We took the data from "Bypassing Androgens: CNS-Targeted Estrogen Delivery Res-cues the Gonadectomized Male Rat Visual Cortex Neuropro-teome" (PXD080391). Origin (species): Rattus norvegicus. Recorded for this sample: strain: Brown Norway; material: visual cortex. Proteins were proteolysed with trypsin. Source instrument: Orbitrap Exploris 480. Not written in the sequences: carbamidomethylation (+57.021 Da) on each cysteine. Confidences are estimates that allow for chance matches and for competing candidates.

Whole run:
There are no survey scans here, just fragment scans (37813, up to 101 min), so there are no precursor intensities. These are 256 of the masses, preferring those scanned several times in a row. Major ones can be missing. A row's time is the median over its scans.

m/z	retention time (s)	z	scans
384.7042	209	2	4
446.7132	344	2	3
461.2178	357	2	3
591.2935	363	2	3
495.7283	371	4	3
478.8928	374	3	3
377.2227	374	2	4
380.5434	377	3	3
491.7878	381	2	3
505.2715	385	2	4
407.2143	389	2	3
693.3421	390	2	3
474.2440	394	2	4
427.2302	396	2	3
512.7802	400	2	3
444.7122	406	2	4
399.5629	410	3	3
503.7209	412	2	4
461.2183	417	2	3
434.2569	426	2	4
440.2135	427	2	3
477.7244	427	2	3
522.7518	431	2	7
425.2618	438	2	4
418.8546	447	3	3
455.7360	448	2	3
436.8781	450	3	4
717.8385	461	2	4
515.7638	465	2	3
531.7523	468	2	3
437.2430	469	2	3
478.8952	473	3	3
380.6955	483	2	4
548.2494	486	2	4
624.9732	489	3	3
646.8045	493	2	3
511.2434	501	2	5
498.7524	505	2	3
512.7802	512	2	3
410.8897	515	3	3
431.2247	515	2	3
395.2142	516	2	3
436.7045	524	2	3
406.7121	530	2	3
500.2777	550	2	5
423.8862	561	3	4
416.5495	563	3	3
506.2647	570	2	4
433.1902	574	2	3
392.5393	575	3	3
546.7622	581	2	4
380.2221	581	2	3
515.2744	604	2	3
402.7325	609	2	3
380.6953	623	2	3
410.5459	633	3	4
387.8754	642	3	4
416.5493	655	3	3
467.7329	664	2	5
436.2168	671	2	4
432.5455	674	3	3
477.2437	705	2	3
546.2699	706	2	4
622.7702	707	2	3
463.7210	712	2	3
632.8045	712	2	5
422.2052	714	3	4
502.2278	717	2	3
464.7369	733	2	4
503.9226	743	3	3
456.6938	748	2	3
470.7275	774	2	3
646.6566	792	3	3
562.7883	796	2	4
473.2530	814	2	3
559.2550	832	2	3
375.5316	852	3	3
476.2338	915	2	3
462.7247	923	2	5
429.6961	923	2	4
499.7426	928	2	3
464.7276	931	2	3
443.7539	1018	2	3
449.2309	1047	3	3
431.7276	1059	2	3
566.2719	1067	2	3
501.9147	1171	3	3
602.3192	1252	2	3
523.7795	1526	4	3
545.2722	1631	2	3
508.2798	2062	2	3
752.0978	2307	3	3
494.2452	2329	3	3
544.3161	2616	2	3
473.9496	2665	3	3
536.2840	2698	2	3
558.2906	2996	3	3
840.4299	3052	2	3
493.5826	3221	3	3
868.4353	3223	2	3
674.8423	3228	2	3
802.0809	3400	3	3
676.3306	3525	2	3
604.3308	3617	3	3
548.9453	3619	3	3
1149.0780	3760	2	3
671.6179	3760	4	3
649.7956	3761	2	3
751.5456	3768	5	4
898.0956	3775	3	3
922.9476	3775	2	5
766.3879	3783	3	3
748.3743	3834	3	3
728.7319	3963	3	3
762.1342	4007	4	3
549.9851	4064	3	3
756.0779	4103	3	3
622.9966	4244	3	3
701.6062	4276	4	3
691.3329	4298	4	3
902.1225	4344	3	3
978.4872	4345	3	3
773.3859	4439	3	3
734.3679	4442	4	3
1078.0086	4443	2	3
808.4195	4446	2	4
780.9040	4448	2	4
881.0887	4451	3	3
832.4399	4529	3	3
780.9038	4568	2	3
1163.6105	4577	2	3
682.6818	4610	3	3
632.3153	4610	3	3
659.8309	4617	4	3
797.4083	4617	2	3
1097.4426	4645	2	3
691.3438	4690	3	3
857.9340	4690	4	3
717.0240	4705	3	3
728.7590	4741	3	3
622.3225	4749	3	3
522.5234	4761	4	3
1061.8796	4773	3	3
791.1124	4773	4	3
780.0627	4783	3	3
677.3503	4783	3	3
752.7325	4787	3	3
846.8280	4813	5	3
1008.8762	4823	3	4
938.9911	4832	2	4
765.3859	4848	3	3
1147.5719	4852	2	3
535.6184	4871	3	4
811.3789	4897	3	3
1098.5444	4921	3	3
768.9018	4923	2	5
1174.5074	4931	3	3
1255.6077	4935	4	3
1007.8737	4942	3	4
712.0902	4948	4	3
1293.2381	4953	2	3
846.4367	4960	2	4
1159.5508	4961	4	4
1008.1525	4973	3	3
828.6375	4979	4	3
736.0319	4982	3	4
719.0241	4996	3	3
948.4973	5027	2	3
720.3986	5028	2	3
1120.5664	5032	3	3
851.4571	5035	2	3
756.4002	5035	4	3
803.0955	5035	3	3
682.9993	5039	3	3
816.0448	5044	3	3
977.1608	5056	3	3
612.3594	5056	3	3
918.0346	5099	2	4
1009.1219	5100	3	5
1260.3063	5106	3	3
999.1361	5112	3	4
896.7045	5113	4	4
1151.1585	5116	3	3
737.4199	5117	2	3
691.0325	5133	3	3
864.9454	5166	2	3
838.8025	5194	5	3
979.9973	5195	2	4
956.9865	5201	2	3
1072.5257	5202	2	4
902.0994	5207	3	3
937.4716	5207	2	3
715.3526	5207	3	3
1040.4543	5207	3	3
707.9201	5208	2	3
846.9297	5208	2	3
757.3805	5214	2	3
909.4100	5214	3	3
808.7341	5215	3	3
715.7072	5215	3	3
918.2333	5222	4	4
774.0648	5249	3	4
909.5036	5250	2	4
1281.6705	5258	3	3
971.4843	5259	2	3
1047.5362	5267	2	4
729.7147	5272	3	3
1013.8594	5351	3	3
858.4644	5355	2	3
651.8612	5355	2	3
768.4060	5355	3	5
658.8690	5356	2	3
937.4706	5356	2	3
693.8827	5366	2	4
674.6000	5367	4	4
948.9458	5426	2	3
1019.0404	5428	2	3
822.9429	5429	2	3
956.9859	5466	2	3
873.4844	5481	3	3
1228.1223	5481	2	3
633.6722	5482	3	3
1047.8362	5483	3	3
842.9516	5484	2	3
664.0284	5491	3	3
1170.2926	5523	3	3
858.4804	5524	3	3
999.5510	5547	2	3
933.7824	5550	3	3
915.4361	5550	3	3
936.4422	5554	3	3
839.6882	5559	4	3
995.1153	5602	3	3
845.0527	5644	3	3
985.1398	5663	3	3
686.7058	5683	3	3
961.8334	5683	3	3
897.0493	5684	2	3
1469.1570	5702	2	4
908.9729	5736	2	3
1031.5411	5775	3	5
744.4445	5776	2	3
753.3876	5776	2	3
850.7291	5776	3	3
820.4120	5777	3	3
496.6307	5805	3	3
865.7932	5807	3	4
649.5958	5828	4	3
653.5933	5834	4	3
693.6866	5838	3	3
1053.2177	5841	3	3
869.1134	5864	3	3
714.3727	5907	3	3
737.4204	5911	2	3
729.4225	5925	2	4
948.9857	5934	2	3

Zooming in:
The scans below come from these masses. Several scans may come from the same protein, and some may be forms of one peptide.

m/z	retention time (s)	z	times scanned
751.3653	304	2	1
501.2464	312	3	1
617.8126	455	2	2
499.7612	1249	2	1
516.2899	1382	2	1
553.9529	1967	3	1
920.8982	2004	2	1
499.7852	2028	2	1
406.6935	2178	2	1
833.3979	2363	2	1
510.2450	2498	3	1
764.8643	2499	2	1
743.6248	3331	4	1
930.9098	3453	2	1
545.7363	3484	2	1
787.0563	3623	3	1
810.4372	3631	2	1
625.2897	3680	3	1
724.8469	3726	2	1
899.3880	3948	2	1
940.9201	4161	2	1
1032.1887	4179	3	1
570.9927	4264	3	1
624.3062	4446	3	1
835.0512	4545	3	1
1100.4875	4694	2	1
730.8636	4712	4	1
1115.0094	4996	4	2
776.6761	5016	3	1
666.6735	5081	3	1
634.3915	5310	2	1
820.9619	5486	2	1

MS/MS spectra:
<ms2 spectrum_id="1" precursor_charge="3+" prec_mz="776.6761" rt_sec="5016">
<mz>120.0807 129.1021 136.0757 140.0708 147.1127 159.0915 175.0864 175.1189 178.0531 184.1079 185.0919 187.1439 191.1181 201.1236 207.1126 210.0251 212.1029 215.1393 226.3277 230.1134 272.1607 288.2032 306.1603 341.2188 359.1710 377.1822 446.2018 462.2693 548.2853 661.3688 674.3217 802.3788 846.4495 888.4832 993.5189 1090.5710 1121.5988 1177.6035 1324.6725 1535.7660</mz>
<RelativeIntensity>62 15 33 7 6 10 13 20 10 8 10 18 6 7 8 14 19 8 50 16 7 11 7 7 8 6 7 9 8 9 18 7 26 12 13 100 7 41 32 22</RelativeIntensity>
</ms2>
Annotated peaks:
175.12	y1
674.32	y6
802.38	y7
191.12	a2
120.08	immonium F
136.08	immonium Y
159.09	immonium W
Top hit: AFEDWLNDDLGSYQGAQENR
ID confidence: uncertain
From: ADP-ribosylation factor GTPase-activating protein 1 (Arfgap1, Q62848), if the peptide is right
Another precursor seems to contribute: QTFSPFGQIMEIR [z=2] - b2 230.11, y2 288.20, b3 377.18, y4 548.29, y5 661.37, y7 846.45, y8 993.52, y9 1090.57, y10 1177.60, y11 1324.67

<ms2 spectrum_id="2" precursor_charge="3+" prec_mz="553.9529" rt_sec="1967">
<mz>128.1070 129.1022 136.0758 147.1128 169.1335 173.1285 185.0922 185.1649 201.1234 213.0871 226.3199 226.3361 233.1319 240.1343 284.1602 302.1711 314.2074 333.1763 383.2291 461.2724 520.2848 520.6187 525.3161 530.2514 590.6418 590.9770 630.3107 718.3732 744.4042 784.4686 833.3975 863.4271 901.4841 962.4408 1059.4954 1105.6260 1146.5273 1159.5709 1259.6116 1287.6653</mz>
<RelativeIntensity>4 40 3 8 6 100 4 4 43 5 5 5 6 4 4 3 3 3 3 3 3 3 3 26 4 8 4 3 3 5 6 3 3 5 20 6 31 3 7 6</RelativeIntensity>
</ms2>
Annotated peaks:
147.11	y1
333.18	y3
461.27	y4
718.37	y6
833.40	y7
962.44	y8
1059.50	y9
530.25	y9²⁺
1146.53	y10
1259.61	y11
630.31	y11²⁺
201.12	b2
302.17	b3
129.10	y1-H2O
284.16	b3-H2O
383.23	b4-H2O
173.13	a2
185.09	internal SP
314.21	internal TVI
Top hit: TVTVISPEDEQKGEK
ID confidence: secure
From: SBF1/SBF2 domain-containing protein (6430548M08Rikl, A6IZL7)

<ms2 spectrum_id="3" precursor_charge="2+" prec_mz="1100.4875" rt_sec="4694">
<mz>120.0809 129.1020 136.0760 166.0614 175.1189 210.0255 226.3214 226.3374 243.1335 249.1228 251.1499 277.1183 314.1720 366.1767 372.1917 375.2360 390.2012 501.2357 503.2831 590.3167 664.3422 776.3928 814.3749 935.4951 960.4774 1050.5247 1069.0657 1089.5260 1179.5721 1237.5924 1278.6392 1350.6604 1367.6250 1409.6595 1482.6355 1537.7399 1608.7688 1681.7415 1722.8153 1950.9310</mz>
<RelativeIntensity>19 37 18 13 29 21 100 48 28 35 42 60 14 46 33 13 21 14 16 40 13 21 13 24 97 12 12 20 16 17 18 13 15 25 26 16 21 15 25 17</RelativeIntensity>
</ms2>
Annotated peaks:
503.28	y4
590.32	y5
776.39	y6
960.48	y8
1089.53	y9
1367.63	y11
1482.64	y12
1681.74	y14
277.12	b2
390.20	b3
129.10	y1-H2O
372.19	b3-H2O
501.24	b4-H2O
249.12	a2
243.13	internal LE
314.17	internal LEA
120.08	immonium F
136.08	immonium Y
Top hit: EFLEAQDDYEPSWSLQDK
ID confidence: secure
From: ADP-ribosylation factor GTPase-activating protein 1 (Arfgap1, Q62848)
Another precursor seems to contribute: LHDINAQMVEDQGFLDSLR [z=2] - y1 175.12, b2 251.15, b3 366.18, y3 375.24, b6 664.34, y8 935.50, y9 1050.52, y10 1179.57, y11 1278.64, y13 1537.74, y14 1608.77, y15 1722.82, y17 1950.93

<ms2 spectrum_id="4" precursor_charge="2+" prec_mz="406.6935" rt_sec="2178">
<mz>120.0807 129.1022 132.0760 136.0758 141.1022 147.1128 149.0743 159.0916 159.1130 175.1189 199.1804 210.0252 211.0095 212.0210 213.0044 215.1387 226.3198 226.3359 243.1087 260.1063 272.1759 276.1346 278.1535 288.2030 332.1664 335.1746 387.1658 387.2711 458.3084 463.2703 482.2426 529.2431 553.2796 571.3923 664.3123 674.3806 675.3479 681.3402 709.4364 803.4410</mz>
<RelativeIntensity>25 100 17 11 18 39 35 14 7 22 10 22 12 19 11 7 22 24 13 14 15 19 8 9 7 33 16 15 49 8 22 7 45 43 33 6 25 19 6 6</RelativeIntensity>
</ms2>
Annotated peaks:
147.11	y1
278.15	y2
335.17	y3
482.24	y4
553.28	y5
681.34	y6
260.11	b2
129.10	y1-H2O
664.31	y6-NH3
276.13	internal AFG
120.08	immonium F
Top hit: MQAFGMK
ID confidence: secure
From: D-3-phosphoglycerate dehydrogenase (Phgdh, O08651)

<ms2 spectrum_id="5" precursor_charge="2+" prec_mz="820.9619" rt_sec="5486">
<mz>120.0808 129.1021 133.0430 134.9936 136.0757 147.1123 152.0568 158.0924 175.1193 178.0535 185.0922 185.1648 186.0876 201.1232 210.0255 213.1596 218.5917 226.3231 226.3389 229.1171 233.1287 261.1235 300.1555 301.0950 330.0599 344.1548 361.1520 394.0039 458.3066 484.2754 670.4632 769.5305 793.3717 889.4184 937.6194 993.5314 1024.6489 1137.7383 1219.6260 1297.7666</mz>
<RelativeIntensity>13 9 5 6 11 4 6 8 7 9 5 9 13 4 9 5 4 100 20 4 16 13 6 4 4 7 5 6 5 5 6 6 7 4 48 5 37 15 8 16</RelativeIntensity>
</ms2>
Annotated peaks:
175.12	y1
458.31	y4
670.46	y6
769.53	y7
937.62	y9
1024.65	y10
1137.74	y11
1297.77	y12
186.09	b2
344.15	b4
158.09	a2
361.15	internal CLS
133.04	immonium C(cam)
Top hit: NAGTCLSPAVIVGLLR
ID confidence: secure
From: D-3-phosphoglycerate dehydrogenase (Phgdh, O08651)

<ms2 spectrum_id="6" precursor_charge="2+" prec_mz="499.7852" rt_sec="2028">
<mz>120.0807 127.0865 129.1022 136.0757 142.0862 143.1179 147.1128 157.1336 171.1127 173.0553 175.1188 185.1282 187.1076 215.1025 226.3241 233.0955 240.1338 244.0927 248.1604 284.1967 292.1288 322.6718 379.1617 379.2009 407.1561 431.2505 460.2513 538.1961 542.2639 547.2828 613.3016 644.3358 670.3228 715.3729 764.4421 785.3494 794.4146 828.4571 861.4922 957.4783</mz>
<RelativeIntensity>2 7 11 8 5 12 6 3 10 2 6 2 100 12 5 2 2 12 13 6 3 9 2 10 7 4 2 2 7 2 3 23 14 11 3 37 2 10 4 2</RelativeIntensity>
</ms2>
Annotated peaks:
175.12	y1
460.25	y4
547.28	y5
644.34	y6
322.67	y6²⁺
715.37	y7
828.46	y8
171.11	b2
284.20	b3
143.12	a2
Top hit: AVIAPSGVER
ID confidence: secure
From: NADH dehydrogenase [ubiquinone] 1 beta subcomplex subunit 11, mitochondrial (Ndufb11, A6JZT7)

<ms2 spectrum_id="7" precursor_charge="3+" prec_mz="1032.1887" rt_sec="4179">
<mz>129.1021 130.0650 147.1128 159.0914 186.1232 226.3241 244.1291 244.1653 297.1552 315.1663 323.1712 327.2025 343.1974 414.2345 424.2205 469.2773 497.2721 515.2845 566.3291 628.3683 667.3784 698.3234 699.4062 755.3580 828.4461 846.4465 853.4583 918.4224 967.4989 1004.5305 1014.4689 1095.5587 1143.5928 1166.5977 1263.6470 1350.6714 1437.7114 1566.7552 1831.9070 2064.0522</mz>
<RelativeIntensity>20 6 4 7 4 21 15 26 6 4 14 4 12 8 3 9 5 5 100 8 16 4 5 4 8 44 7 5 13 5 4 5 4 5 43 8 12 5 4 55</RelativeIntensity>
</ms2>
Annotated peaks:
147.11	y1
244.17	y2
469.28	y4
566.33	y5
667.38	y6
853.46	y7
967.50	y8
1095.56	y9
1166.60	y10
1263.65	y11
1350.67	y12
1437.71	y13
1566.76	y14
244.13	b2
343.20	b3
414.23	b4
515.28	b5
628.37	b6
699.41	b7
828.45	b8
1831.91	b17
129.10	y1-H2O
497.27	b5-H2O
186.12	internal GK
297.16	internal PAQ
315.17	internal EGK
323.17	internal PPQ
424.22	internal TPPQ
698.32	internal PAQNWT
159.09	immonium W
Top hit: DKVATLAEGKEWSLESSPAQNWTPPQPK
ID confidence: secure
From: ADP-ribosylation factor GTPase-activating protein 1 (Arfgap1, Q62848)

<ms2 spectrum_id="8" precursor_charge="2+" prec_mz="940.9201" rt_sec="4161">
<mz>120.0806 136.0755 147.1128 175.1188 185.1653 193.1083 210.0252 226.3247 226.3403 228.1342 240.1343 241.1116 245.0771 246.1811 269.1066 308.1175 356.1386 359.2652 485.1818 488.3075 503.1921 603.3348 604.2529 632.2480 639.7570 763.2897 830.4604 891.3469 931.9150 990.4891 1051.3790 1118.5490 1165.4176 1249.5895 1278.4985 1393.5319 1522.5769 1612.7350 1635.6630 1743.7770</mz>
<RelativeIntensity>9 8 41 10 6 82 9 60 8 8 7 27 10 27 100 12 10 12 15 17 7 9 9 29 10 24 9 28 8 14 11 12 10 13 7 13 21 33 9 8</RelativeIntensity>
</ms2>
Annotated peaks:
147.11	y1
246.18	y2
359.27	y3
488.31	y4
603.33	y5
830.46	y7
990.49	y8
1118.55	y9
1249.59	y10
1612.74	y13
1743.78	y14
269.11	b2
356.14	b3
485.18	b4
632.25	b5
763.29	b6
891.35	b7
1051.38	b8
1165.42	b9
1278.50	b10
639.76	b10²⁺
1393.53	b11
1522.58	b12
1635.66	b13
241.11	a2
604.25	a5
931.92	precursor-H2O²⁺
228.13	internal NL
245.08	internal DE
503.19	internal CNLD
120.08	immonium F
Top hit: HMSEFMQCNLDELVK
ID confidence: secure
From: Proteasome subunit alpha type-1 (Psma1, P18420)

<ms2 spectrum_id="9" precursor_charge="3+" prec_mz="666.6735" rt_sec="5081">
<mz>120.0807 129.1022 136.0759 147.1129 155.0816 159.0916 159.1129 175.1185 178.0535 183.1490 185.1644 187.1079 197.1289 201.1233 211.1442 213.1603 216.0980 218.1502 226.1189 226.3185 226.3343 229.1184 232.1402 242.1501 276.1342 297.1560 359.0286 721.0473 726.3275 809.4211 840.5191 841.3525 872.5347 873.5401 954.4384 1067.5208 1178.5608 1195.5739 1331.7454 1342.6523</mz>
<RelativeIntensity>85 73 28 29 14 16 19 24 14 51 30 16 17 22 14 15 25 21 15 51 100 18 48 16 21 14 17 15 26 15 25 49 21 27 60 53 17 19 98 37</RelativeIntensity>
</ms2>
Annotated peaks:
175.12	y1
232.14	y2
726.33	y6
841.35	y7
954.44	y8
1067.52	y9
1195.57	y10
1342.65	y11
187.11	b2
1178.56	y10-NH3
297.16	b3-H2O
159.11	a2
120.08	immonium F
Top hit: VSQLDLFQLLDQNHDGR
ID confidence: secure
From: Transmembrane prolyl 4-hydroxylase (P4htm, A6I372)

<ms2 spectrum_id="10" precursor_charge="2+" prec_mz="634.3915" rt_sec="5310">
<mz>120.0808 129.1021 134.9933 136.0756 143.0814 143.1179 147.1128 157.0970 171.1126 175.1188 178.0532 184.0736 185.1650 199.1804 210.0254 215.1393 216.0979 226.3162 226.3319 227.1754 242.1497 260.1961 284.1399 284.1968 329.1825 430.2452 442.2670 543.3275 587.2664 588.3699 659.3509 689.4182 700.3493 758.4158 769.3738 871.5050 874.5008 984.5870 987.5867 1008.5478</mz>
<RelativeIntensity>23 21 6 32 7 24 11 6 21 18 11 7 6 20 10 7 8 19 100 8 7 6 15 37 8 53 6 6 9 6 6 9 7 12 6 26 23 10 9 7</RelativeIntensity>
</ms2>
Annotated peaks:
147.11	y1
430.25	y3
543.33	y4
758.42	y6
871.51	y7
984.59	y8
171.11	b2
284.20	b3
129.10	y1-H2O
143.12	a2
329.18	internal INT
442.27	internal IINT
Top hit: GLLIINTLPWK
ID confidence: secure
From: Alpha-mannosidase 2C1 (Man2c1, F1LPQ3)
Another precursor seems to contribute: TPASETLSQLGQTLQSLK [z=3] - y2 260.20, b6 587.27, y5 588.37, y6 689.42, b7 700.35, y8 874.50, y9 987.59

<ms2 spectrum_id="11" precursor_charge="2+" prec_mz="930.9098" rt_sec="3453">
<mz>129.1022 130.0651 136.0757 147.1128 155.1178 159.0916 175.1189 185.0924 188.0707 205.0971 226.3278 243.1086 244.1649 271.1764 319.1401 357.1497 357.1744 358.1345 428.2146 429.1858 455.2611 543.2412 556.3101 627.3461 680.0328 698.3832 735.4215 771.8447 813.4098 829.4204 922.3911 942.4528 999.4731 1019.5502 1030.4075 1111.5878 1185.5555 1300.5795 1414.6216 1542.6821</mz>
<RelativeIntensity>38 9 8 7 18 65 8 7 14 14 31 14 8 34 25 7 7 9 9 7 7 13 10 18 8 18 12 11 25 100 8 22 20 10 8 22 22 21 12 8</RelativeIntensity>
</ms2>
Annotated peaks:
205.10	y1
319.14	y2
271.18	b3
455.26	b5
556.31	b6
627.35	b7
698.38	b8
813.41	b9
942.45	b10
999.47	b11
1185.56	b12
1300.58	b13
1414.62	b14
1542.68	b15
771.84	b15²⁺
429.19	y3-H2O
1030.41	y8-H2O
922.39	precursor-NH3²⁺
185.09	internal PS
243.11	internal NQ
357.15	internal NQN
357.17	internal APST
358.13	internal DNQ
428.21	internal PSTAA
543.24	internal PSTAAD
159.09	immonium W
Top hit: KAAPSTAADEGWDNQNW
ID confidence: secure
From: ADP-ribosylation factor GTPase-activating protein 1 (Arfgap1, Q62848)

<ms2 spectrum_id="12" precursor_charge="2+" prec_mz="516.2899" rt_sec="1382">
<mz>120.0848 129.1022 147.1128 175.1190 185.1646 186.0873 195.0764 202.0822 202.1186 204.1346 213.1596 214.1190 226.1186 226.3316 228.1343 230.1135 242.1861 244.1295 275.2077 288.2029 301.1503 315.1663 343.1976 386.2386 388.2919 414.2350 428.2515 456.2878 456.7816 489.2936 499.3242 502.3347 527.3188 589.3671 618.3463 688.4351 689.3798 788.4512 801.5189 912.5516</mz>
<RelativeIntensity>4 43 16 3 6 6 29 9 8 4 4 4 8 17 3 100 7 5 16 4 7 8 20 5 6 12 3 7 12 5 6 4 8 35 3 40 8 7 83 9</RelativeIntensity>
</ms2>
Against scan 7, the neutral mass is about 2062.98 Da lighter. Recurring here: scan 7's b2, b3, b4 and y1.
Annotated peaks:
147.11	y1
204.13	y2
618.35	y6
689.38	y7
788.45	y8
244.13	b2
343.20	b3
414.24	b4
129.10	y1-H2O
315.17	y3-H2O
226.12	b2-H2O
386.24	a4
Top hit: DKVATLAEGK
ID confidence: secure
From: ADP-ribosylation factor GTPase-activating protein 1 (Arfgap1, Q62848)
Another precursor seems to contribute: TQLVSNLKK [z=2] - b2 230.11, y2 275.21, y3 388.29, y4 502.33, y5 589.37, y6 688.44, y7 801.52

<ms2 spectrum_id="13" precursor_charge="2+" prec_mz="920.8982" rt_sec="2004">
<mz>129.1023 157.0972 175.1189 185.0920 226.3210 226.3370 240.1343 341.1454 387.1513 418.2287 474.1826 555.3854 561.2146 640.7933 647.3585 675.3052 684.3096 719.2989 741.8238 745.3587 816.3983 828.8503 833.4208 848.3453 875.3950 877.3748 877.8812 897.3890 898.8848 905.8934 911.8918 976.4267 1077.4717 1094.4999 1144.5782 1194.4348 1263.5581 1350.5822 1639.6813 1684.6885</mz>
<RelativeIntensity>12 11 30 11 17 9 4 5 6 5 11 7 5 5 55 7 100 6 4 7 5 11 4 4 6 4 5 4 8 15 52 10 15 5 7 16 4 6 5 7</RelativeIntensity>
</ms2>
Annotated peaks:
175.12	y1
647.36	y6
833.42	y8
1094.50	y10
640.79	y11²⁺
684.31	y12²⁺
741.82	y13²⁺
828.85	y15²⁺
877.37	y16²⁺
185.09	b2
474.18	b5
561.21	b6
848.35	b8
1194.43	b11
745.36	y7-NH3
816.40	y8-NH3
976.43	y9-NH3
1077.47	y10-NH3
1263.56	y11-NH3
1350.58	y12-NH3
675.31	y12-H2O²⁺
1639.68	y15-NH3
341.15	b4-H2O
157.10	a2
911.89	precursor-H2O²⁺
387.15	internal PSSD
877.88	y16²⁺ 13C
Top hit: SPSSDSWTCADASTGRR
ID confidence: secure
From: ADP-ribosylation factor GTPase-activating protein 1 (Arfgap1, Q62848)

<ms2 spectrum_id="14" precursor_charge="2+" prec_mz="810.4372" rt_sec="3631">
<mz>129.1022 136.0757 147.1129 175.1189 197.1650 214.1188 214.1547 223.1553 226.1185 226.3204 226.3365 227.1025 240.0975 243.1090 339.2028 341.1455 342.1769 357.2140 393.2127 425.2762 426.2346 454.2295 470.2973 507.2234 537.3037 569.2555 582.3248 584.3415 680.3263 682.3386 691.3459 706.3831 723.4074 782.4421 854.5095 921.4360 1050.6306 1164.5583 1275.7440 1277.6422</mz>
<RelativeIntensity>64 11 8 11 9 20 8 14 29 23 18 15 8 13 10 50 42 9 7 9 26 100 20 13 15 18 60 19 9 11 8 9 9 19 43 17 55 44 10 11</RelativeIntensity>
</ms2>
Annotated peaks:
175.12	y1
854.51	y8
1050.63	y10
1275.74	y12
240.10	b2-H2O
Top hit: EQSPQPVPTLGPLTR
ID confidence: probable
From: Transmembrane prolyl 4-hydroxylase (P4htm, A6I372)

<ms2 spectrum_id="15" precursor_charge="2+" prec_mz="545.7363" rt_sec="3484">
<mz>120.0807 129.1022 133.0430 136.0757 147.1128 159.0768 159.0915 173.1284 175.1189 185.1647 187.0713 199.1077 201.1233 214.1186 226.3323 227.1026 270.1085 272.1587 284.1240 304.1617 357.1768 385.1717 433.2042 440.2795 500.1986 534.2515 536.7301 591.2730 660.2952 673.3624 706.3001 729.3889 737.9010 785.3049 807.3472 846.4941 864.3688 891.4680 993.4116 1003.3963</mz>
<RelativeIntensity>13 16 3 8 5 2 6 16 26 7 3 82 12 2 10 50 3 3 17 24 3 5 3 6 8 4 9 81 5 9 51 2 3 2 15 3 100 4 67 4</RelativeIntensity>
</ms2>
Annotated peaks:
175.12	y1
304.16	y2
433.20	y3
591.27	y5
706.30	y6
385.17	b4
500.20	b5
357.18	a4
536.73	precursor-H2O²⁺
270.11	internal PGD
Top hit: ETPGDASEER
ID confidence: uncertain
Runners-up: EPTGDASEER (uncertain)
Two adjacent residues could be the other way round.
From: POP1 homolog, ribonuclease P/MRP subunit (Pop1, D4AE75), if the peptide is right

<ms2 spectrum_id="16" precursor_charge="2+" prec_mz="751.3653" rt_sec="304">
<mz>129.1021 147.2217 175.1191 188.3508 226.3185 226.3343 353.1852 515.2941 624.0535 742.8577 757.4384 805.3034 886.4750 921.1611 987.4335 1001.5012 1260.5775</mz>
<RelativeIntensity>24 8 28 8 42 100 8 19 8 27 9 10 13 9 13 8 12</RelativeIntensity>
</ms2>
Annotated peaks:
175.12	y1
515.29	y4
757.44	y6
886.48	y7
1001.50	y8
987.43	b8
742.86	precursor-NH3²⁺
Top hit: KNEEDENKPKDR
ID confidence: probable
From: SBF1/SBF2 domain-containing protein (6430548M08Rikl, A6IZL7)

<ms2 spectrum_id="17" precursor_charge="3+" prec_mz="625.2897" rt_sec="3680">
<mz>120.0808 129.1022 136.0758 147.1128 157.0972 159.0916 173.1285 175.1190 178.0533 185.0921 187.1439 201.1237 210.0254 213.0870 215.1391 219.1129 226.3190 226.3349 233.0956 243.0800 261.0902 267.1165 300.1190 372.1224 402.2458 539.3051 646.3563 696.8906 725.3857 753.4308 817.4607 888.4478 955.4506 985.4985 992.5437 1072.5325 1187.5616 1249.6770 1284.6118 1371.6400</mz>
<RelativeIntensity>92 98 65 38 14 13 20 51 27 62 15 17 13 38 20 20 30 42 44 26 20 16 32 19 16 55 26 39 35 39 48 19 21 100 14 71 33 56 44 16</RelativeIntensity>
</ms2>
Annotated peaks:
175.12	y1
402.25	y3
539.31	y4
725.39	y5
888.45	y6
985.50	y7
1072.53	y8
1187.56	y9
1284.61	y10
1371.64	y11
261.09	b2
243.08	b2-H2O
372.12	b3-H2O
233.10	a2
157.10	internal SP-CO
173.13	internal LS-CO
185.09	internal SP
201.12	internal LS
213.09	internal PD
300.12	internal SPD
136.08	immonium Y
159.09	immonium W
Top hit: EMELSPDSPYWHQVR
ID confidence: secure
From: Putative phospholipase B-like 2 (Plbd2, Q4QQW8)

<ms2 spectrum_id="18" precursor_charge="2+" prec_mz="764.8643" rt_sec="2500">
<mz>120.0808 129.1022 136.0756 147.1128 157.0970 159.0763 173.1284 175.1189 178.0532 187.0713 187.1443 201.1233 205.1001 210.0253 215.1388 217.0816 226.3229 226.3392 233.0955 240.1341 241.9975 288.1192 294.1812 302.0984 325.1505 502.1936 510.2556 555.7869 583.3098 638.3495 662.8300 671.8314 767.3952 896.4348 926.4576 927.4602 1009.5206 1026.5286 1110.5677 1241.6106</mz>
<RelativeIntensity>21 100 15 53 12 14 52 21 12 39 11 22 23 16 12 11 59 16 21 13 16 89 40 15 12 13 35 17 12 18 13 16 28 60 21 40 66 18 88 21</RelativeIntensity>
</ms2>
Annotated peaks:
147.11	y1
294.18	y2
510.26	y4
638.35	y5
767.40	y6
896.43	y7
1009.52	y8
1110.57	y9
555.79	y9²⁺
1241.61	y10
671.83	y11²⁺
187.07	b2
288.12	b3
129.10	y1-H2O
662.83	y11-H2O²⁺
502.19	b5-H2O
159.08	a2
187.14	internal TL-CO
205.10	internal TM-CO
215.14	internal TL
217.08	internal DT
233.10	internal TM
120.08	immonium F
Top hit: ADTMTLEEKSEFK
ID confidence: secure
From: Neuronal-specific septin-3 (Septin3, Q9WU34)

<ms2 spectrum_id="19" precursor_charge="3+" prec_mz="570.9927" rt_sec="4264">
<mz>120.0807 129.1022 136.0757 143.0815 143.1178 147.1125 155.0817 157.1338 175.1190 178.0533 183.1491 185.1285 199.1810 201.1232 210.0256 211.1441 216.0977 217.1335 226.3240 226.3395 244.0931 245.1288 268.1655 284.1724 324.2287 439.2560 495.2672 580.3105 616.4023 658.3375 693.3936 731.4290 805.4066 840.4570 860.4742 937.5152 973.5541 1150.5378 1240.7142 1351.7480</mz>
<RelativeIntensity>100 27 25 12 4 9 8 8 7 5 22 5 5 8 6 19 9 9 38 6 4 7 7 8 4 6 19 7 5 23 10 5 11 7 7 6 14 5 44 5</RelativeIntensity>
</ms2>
Annotated peaks:
147.11	y1
616.40	y5
731.43	y6
860.47	y7
973.55	y8
1240.71	y11
143.08	b2
129.10	y1-H2O
1351.75	y12-NH3
Top hit: AAISQPGILEDLEKVK
ID confidence: probable
From: Lysophosphatidic acid phosphatase type 6 (Acp6, F6Q1U6)

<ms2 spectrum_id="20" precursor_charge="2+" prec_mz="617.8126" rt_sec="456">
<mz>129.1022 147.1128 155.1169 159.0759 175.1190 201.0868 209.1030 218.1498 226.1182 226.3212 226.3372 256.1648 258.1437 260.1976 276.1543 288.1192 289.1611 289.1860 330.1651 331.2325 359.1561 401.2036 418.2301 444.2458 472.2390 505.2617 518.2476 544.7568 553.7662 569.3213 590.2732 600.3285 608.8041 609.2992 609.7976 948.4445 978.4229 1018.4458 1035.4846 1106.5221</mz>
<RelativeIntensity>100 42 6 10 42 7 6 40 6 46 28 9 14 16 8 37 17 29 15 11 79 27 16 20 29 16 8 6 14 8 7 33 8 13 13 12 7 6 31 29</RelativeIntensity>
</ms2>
Annotated peaks:
147.11	y1
276.15	y2
948.44	y7
1035.48	y8
518.25	y8²⁺
1106.52	y9
553.77	y9²⁺
544.76	b9²⁺
129.10	y1-H2O
258.14	y2-H2O
1018.45	y8-NH3
608.80	precursor-H2O²⁺
609.30	precursor-NH3²⁺
609.80	precursor-NH3²⁺ 13C
Top hit: KASSWNREEK
ID confidence: secure
From: Neuronal-specific septin-3 (Septin3, Q9WU34)

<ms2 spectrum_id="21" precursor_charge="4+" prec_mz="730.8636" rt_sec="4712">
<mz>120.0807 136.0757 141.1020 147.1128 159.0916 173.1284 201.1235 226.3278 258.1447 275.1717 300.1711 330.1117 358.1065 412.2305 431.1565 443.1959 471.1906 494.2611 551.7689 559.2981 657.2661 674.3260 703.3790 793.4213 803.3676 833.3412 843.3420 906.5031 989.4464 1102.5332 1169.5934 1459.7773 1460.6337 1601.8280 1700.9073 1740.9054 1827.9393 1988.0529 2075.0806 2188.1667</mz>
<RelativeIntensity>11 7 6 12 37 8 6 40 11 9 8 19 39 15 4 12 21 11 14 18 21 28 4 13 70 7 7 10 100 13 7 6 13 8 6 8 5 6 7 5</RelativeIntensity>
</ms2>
Annotated peaks:
147.11	y1
1740.91	y15
1827.94	y16
833.34	b6
120.08	immonium F
136.08	immonium Y
Top hit: VHCCLYFISPTGHSLRPLDLEFMK
ID confidence: uncertain
Runners-up: VHCCLYFIPATGHSLRPLDIEFM[+15.9949]K (outside chance)
More than one sequence is compatible with the scan.
From: Neuronal-specific septin-3 (Septin3, Q9WU34), if the peptide is right

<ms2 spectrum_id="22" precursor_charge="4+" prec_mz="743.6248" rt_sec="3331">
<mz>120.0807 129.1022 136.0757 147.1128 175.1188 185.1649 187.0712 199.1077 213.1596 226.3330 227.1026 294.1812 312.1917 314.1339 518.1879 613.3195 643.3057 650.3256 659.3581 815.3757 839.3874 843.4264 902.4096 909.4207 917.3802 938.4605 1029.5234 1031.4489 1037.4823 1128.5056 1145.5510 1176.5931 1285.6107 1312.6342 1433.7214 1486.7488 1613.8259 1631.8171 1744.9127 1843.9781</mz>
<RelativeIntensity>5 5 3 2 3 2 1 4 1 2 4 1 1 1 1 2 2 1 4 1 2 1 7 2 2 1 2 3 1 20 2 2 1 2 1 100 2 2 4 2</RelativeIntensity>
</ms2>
Annotated peaks:
147.11	y1
815.38	y7
902.41	y8
1031.45	y9
1128.51	y10
613.32	b7
843.43	b9
1029.52	b11
1176.59	b12
1433.72	b14
1631.82	b16
1744.91	b17
1843.98	b18
129.10	y1-H2O
1613.83	b16-H2O
294.18	internal PTL-H2O
312.19	internal PTL
314.13	internal PES
120.08	immonium F
136.08	immonium Y
Top hit: AAGPTSKTESVFKEPTLVPESSDTTTYK
ID confidence: probable
From: NADH dehydrogenase [ubiquinone] flavoprotein 3, mitochondrial (Ndufv3, Q6PCU8)
Another precursor seems to contribute: ADETKDEQFEQCVQNFNK [z=3] - b2 187.07, y5 650.33, y7 909.42, b8 917.38, y8 1037.48

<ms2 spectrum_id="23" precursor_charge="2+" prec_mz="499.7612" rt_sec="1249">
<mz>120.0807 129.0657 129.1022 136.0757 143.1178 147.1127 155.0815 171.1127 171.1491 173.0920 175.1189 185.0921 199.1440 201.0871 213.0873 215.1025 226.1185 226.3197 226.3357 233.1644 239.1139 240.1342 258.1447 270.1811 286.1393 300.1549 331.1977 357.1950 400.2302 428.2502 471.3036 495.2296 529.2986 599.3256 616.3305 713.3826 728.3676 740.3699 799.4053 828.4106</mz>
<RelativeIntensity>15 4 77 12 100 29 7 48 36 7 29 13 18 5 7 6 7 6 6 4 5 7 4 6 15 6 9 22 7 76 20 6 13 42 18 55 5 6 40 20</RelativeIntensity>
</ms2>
Annotated peaks:
147.11	y1
331.20	y3
428.25	y4
529.30	y5
616.33	y6
713.38	y7
357.20	y7²⁺
828.41	y8
171.11	b2
286.14	b3
129.10	y1-H2O
300.15	y6-NH3²⁺
143.12	a2
258.14	a3
185.09	internal PS
213.09	internal DP
215.10	internal VD
Top hit: AVDPSTPPSK
ID confidence: secure
From: Lysophosphatidic acid phosphatase type 6 (Acp6, F6Q1U6)
Another precursor seems to contribute: VVAEPQAQR [z=2] - y1 175.12, b2 199.14, b3 270.18, y5 599.33, y6 728.37, y7 799.41

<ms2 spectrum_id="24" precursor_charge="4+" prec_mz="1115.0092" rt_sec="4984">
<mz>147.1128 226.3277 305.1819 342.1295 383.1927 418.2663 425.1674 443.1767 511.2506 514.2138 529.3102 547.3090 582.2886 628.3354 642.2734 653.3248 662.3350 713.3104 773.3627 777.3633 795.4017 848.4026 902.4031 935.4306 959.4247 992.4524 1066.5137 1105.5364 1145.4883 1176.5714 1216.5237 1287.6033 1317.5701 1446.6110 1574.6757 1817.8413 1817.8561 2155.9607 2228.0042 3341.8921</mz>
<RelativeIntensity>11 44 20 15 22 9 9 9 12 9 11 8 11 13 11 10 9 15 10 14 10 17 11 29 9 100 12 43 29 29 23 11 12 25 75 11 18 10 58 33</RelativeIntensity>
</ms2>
Annotated peaks: none made
Top hit: unknown

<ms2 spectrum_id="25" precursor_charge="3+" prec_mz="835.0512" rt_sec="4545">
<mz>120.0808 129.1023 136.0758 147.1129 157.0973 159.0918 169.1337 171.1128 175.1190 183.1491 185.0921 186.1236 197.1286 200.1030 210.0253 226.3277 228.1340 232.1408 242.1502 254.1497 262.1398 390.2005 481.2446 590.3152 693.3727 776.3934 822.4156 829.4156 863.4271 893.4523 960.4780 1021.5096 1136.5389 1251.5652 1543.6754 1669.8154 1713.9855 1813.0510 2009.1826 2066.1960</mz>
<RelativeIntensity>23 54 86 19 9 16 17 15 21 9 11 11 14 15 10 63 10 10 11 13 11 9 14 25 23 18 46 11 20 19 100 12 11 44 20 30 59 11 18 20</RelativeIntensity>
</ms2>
Against scan 3, this peptide measures about 303.17 Da heavier. Shared peaks include scan 3's y5, y6 and y8. Moved by the same mass: scan 3's b3 to 693.37 (b5 here).
Annotated peaks:
147.11	y1
262.14	y2
390.20	y3
590.32	y5
776.39	y6
863.43	y7
960.48	y8
693.37	b5
822.42	b6
893.45	b7
1021.51	b8
1136.54	b9
1251.57	b10
1543.68	b12
129.10	y1-H2O
157.10	internal PS-CO
185.09	internal PS
200.10	internal AQ
242.15	internal LQ
120.08	immonium F
136.08	immonium Y
159.09	immonium W
Top hit: FREFLEAQDDYEPSWSLQDK
ID confidence: secure
From: ADP-ribosylation factor GTPase-activating protein 1 (Arfgap1, Q62848)

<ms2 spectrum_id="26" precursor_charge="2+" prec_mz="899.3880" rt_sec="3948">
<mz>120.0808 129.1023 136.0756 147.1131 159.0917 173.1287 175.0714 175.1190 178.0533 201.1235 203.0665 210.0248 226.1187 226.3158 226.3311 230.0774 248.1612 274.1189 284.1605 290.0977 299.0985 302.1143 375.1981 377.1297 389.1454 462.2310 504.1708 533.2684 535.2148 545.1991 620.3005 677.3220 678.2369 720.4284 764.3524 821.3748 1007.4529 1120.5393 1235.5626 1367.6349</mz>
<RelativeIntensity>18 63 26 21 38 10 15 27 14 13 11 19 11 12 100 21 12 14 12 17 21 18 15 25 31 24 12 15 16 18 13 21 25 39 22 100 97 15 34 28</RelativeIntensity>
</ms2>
Annotated peaks:
147.11	y1
375.20	y3
462.23	y4
533.27	y5
620.30	y6
677.32	y7
764.35	y8
821.37	y9
1007.45	y10
1120.54	y11
1235.56	y12
175.07	b2
290.10	b3
377.13	b4
678.24	b6
129.10	y1-H2O
545.20	b5-H2O
203.07	internal SD
274.12	internal SW
302.11	internal WD
389.15	internal DSW
504.17	internal DSWD
159.09	immonium W
Top hit: SSDSWDIWGSGSASNNK
ID confidence: secure
From: ADP-ribosylation factor GTPase-activating protein 1 (Arfgap1, Q62848)

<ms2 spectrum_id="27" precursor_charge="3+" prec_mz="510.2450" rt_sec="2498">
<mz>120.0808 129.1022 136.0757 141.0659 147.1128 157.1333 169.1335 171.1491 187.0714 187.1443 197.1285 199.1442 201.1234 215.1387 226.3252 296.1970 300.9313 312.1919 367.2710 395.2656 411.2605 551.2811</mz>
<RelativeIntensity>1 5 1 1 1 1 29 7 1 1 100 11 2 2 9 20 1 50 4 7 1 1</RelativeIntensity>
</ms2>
Annotated peaks:
147.11	y1
187.07	b2
129.10	y1-H2O
120.08	immonium F
Top hit: ADTMTLEEKSEFK
ID confidence: uncertain
From: Neuronal-specific septin-3 (Septin3, Q9WU34), if the peptide is right

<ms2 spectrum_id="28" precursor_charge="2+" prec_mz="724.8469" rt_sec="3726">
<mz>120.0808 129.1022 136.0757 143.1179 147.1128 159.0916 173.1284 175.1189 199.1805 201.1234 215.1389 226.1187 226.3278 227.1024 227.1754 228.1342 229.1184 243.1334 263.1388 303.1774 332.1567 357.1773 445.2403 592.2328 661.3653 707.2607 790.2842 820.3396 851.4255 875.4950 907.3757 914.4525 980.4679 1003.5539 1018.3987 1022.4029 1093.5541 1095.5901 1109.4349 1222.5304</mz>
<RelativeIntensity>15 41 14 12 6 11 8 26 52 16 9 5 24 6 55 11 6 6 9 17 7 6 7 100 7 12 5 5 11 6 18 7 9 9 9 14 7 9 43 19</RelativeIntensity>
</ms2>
Annotated peaks:
175.12	y1
592.23	y4
707.26	y5
820.34	y6
907.38	y7
1022.40	y8
1109.43	y9
227.18	b2
199.18	a2
173.13	internal IS-CO
201.12	internal IS
229.12	internal LD
Top hit: ILISDSLDPCCR
ID confidence: secure
From: D-3-phosphoglycerate dehydrogenase (Phgdh, O08651)

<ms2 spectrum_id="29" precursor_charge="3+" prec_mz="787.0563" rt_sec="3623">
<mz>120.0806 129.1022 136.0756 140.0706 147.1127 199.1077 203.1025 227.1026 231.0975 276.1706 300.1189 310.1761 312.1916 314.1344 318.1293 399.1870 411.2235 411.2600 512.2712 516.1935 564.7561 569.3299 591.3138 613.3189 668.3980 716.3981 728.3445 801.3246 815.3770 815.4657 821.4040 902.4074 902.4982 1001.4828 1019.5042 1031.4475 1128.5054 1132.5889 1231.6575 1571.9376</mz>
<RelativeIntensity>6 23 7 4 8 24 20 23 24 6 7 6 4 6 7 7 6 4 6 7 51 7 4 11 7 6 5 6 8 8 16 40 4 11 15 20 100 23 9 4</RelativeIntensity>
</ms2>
Compared with scan 22, this peptide measures about 612.32 Da lighter. Recurring here: that scan's y1, y7, y8, y9 and y10. Shifted by that mass: that scan's b9 to 231.10 (b2 here), b14 to 821.40 (b7 here), b16 to 1019.50 (b9 here), b17 to 1132.59 (b10 here), b18 to 1231.66 (b11 here).
Annotated peaks:
147.11	y1
310.18	y2
411.22	y3
512.27	y4
613.32	y5
728.34	y6
815.38	y7
902.41	y8
1031.45	y9
1128.51	y10
564.76	y10²⁺
231.10	b2
318.13	b3
821.40	b7
1019.50	b9
1132.59	b10
1231.66	b11
129.10	y1-H2O
300.12	b3-H2O
399.19	b4-H2O
203.10	a2
199.11	internal PT
227.10	internal EP
276.17	internal FK
312.19	internal PTL
314.13	internal PES
411.26	internal PTLV
516.19	internal PESSD
120.08	immonium F
136.08	immonium Y
Top hit: TESVFKEPTLVPESSDTTTYK
ID confidence: secure
From: NADH dehydrogenase [ubiquinone] flavoprotein 3, mitochondrial (Ndufv3, Q6PCU8)

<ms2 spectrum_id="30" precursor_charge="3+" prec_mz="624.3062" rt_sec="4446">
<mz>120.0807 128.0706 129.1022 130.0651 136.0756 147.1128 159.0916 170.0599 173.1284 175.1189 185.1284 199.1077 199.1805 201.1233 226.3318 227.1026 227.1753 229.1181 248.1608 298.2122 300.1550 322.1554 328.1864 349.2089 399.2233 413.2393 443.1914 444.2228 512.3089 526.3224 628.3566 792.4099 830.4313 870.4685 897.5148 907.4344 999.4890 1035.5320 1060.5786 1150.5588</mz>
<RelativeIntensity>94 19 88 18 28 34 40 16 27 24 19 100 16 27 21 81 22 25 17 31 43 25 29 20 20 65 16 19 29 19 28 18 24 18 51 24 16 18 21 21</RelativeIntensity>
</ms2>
Annotated peaks: none made
Top hit: none found

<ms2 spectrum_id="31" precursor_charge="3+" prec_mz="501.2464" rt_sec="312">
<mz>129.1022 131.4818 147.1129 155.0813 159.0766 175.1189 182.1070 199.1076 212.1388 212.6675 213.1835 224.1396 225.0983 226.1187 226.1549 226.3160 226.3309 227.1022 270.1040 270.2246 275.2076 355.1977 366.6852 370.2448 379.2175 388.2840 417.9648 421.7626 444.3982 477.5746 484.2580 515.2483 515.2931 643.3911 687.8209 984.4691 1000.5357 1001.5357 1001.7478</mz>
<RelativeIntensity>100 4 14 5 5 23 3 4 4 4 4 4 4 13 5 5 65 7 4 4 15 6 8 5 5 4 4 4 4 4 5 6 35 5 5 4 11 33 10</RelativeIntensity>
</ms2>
Annotated peaks:
175.12	y1
515.29	y4
643.39	y5
379.22	y6²⁺
984.47	y8-NH3
226.12	b2-NH3
Top hit: KNEEDENKPKDR
ID confidence: probable
From: SBF1/SBF2 domain-containing protein (6430548M08Rikl, A6IZL7)

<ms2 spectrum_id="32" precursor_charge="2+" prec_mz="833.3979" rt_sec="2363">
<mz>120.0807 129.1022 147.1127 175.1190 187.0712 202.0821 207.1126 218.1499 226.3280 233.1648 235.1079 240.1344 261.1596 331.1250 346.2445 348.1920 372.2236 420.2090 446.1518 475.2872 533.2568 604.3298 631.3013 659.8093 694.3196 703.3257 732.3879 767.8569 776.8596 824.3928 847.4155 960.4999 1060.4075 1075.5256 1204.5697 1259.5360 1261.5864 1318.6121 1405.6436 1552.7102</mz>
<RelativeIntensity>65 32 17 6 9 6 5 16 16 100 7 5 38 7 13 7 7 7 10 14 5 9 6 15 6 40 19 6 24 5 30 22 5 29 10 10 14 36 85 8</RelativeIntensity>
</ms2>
Annotated peaks:
147.11	y1
218.15	y2
346.24	y3
475.29	y4
604.33	y5
732.39	y6
847.42	y7
960.50	y8
1075.53	y9
1204.57	y10
1261.59	y11
631.30	y11²⁺
1318.61	y12
659.81	y12²⁺
1405.64	y13
703.33	y13²⁺
1552.71	y14
776.86	y14²⁺
261.16	b2
348.19	b3
129.10	y1-H2O
694.32	y13-H2O²⁺
767.86	y14-H2O²⁺
233.16	a2
824.39	precursor-H2O²⁺
187.07	internal GE
202.08	internal SGG
207.11	internal FS-CO
235.11	internal FS
331.13	internal SGGE
120.08	immonium F
Top hit: IFSGGEDLDQEEKAK
ID confidence: secure
From: SBF1/SBF2 domain-containing protein (6430548M08Rikl, A6IZL7)

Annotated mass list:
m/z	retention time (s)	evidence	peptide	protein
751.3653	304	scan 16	KNEEDENKPKDR	SBF1/SBF2 domain-containing protein (A6IZL7)
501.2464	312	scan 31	KNEEDENKPKDR	SBF1/SBF2 domain-containing protein (A6IZL7)
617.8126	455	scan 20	KASSWNREEK	Septin3
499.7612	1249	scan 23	AVDPSTPPSK	Acp6
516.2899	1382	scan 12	DKVATLAEGK	Arfgap1
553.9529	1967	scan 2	TVTVISPEDEQKGEK	SBF1/SBF2 domain-containing protein (A6IZL7)
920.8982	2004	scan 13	SPSSDSWTCADASTGRR	Arfgap1
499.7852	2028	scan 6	AVIAPSGVER	Ndufb11
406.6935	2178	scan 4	MQAFGMK	Phgdh
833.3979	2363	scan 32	IFSGGEDLDQEEKAK	SBF1/SBF2 domain-containing protein (A6IZL7)
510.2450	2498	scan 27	ADTMTLEEKSEFK (uncertain)	Septin3, if the peptide is right
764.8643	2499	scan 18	ADTMTLEEKSEFK	Septin3
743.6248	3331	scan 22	AAGPTSKTESVFKEPTLVPESSDTTTYK	Ndufv3
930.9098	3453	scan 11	KAAPSTAADEGWDNQNW	Arfgap1
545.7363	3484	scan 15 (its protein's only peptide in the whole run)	ETPGDASEER (uncertain)	Pop1, if the peptide is right (rests on one peptide)
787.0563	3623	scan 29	TESVFKEPTLVPESSDTTTYK	Ndufv3
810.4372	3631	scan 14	EQSPQPVPTLGPLTR	P4htm
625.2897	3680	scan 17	EMELSPDSPYWHQVR	Plbd2
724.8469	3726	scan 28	ILISDSLDPCCR	Phgdh
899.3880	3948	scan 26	SSDSWDIWGSGSASNNK	Arfgap1
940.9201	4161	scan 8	HMSEFMQCNLDELVK	Psma1
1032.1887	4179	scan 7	DKVATLAEGKEWSLESSPAQNWTPPQPK	Arfgap1
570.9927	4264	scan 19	AAISQPGILEDLEKVK	Acp6
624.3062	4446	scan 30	unknown	-
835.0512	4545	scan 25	FREFLEAQDDYEPSWSLQDK	Arfgap1
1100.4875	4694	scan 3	EFLEAQDDYEPSWSLQDK	Arfgap1
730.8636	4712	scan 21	VHCCLYFISPTGHSLRPLDLEFMK (only a guess)	Septin3, if the peptide is right
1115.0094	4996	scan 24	unknown	-
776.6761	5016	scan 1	AFEDWLNDDLGSYQGAQENR (uncertain)	Arfgap1, if the peptide is right
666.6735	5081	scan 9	VSQLDLFQLLDQNHDGR	P4htm
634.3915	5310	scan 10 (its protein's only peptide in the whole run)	GLLIINTLPWK	Man2c1 (rests on one peptide)
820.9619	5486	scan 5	NAGTCLSPAVIVGLLR	Phgdh

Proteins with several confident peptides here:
- Scans 2, 16, 31 and 32: 3 peptides of SBF1/SBF2 domain-containing protein (6430548M08Rikl, A6IZL7). These scans cover residues 106-120, 255-266 and 270-284 of its 407 residues.
- Scans 3, 7, 11, 12, 13, 25 and 26: 7 peptides of ADP-ribosylation factor GTPase-activating protein 1 (Arfgap1, Q62848). These scans cover residues 83-102, 113-140, 342-375 and 399-415 of its 415 residues. Scan 1 may belong here too.
- Scans 4, 5 and 28: 3 peptides of D-3-phosphoglycerate dehydrogenase (Phgdh, O08651). These scans cover residues 9-20, 164-170 and 365-380 of its 533 residues.
- Scans 9 and 14: 2 peptides of Transmembrane prolyl 4-hydroxylase (P4htm, A6I372). These scans cover residues 100-114 and 189-205 of its 503 residues.
- Scans 18 and 20: 2 peptides of Neuronal-specific septin-3 (Septin3, Q9WU34). These scans cover residues 89-98 and 209-221 of its 358 residues. Scans 21 and 27 may belong here too.
- Scans 19 and 23: 2 peptides of Lysophosphatidic acid phosphatase type 6 (Acp6, F6Q1U6). These scans cover residues 208-223 and 302-311 of its 413 residues.
- Scans 22 and 29: 2 peptides of NADH dehydrogenase [ubiquinone] flavoprotein 3, mitochondrial (Ndufv3, Q6PCU8). These scans cover residues 45-72 of its 108 residues.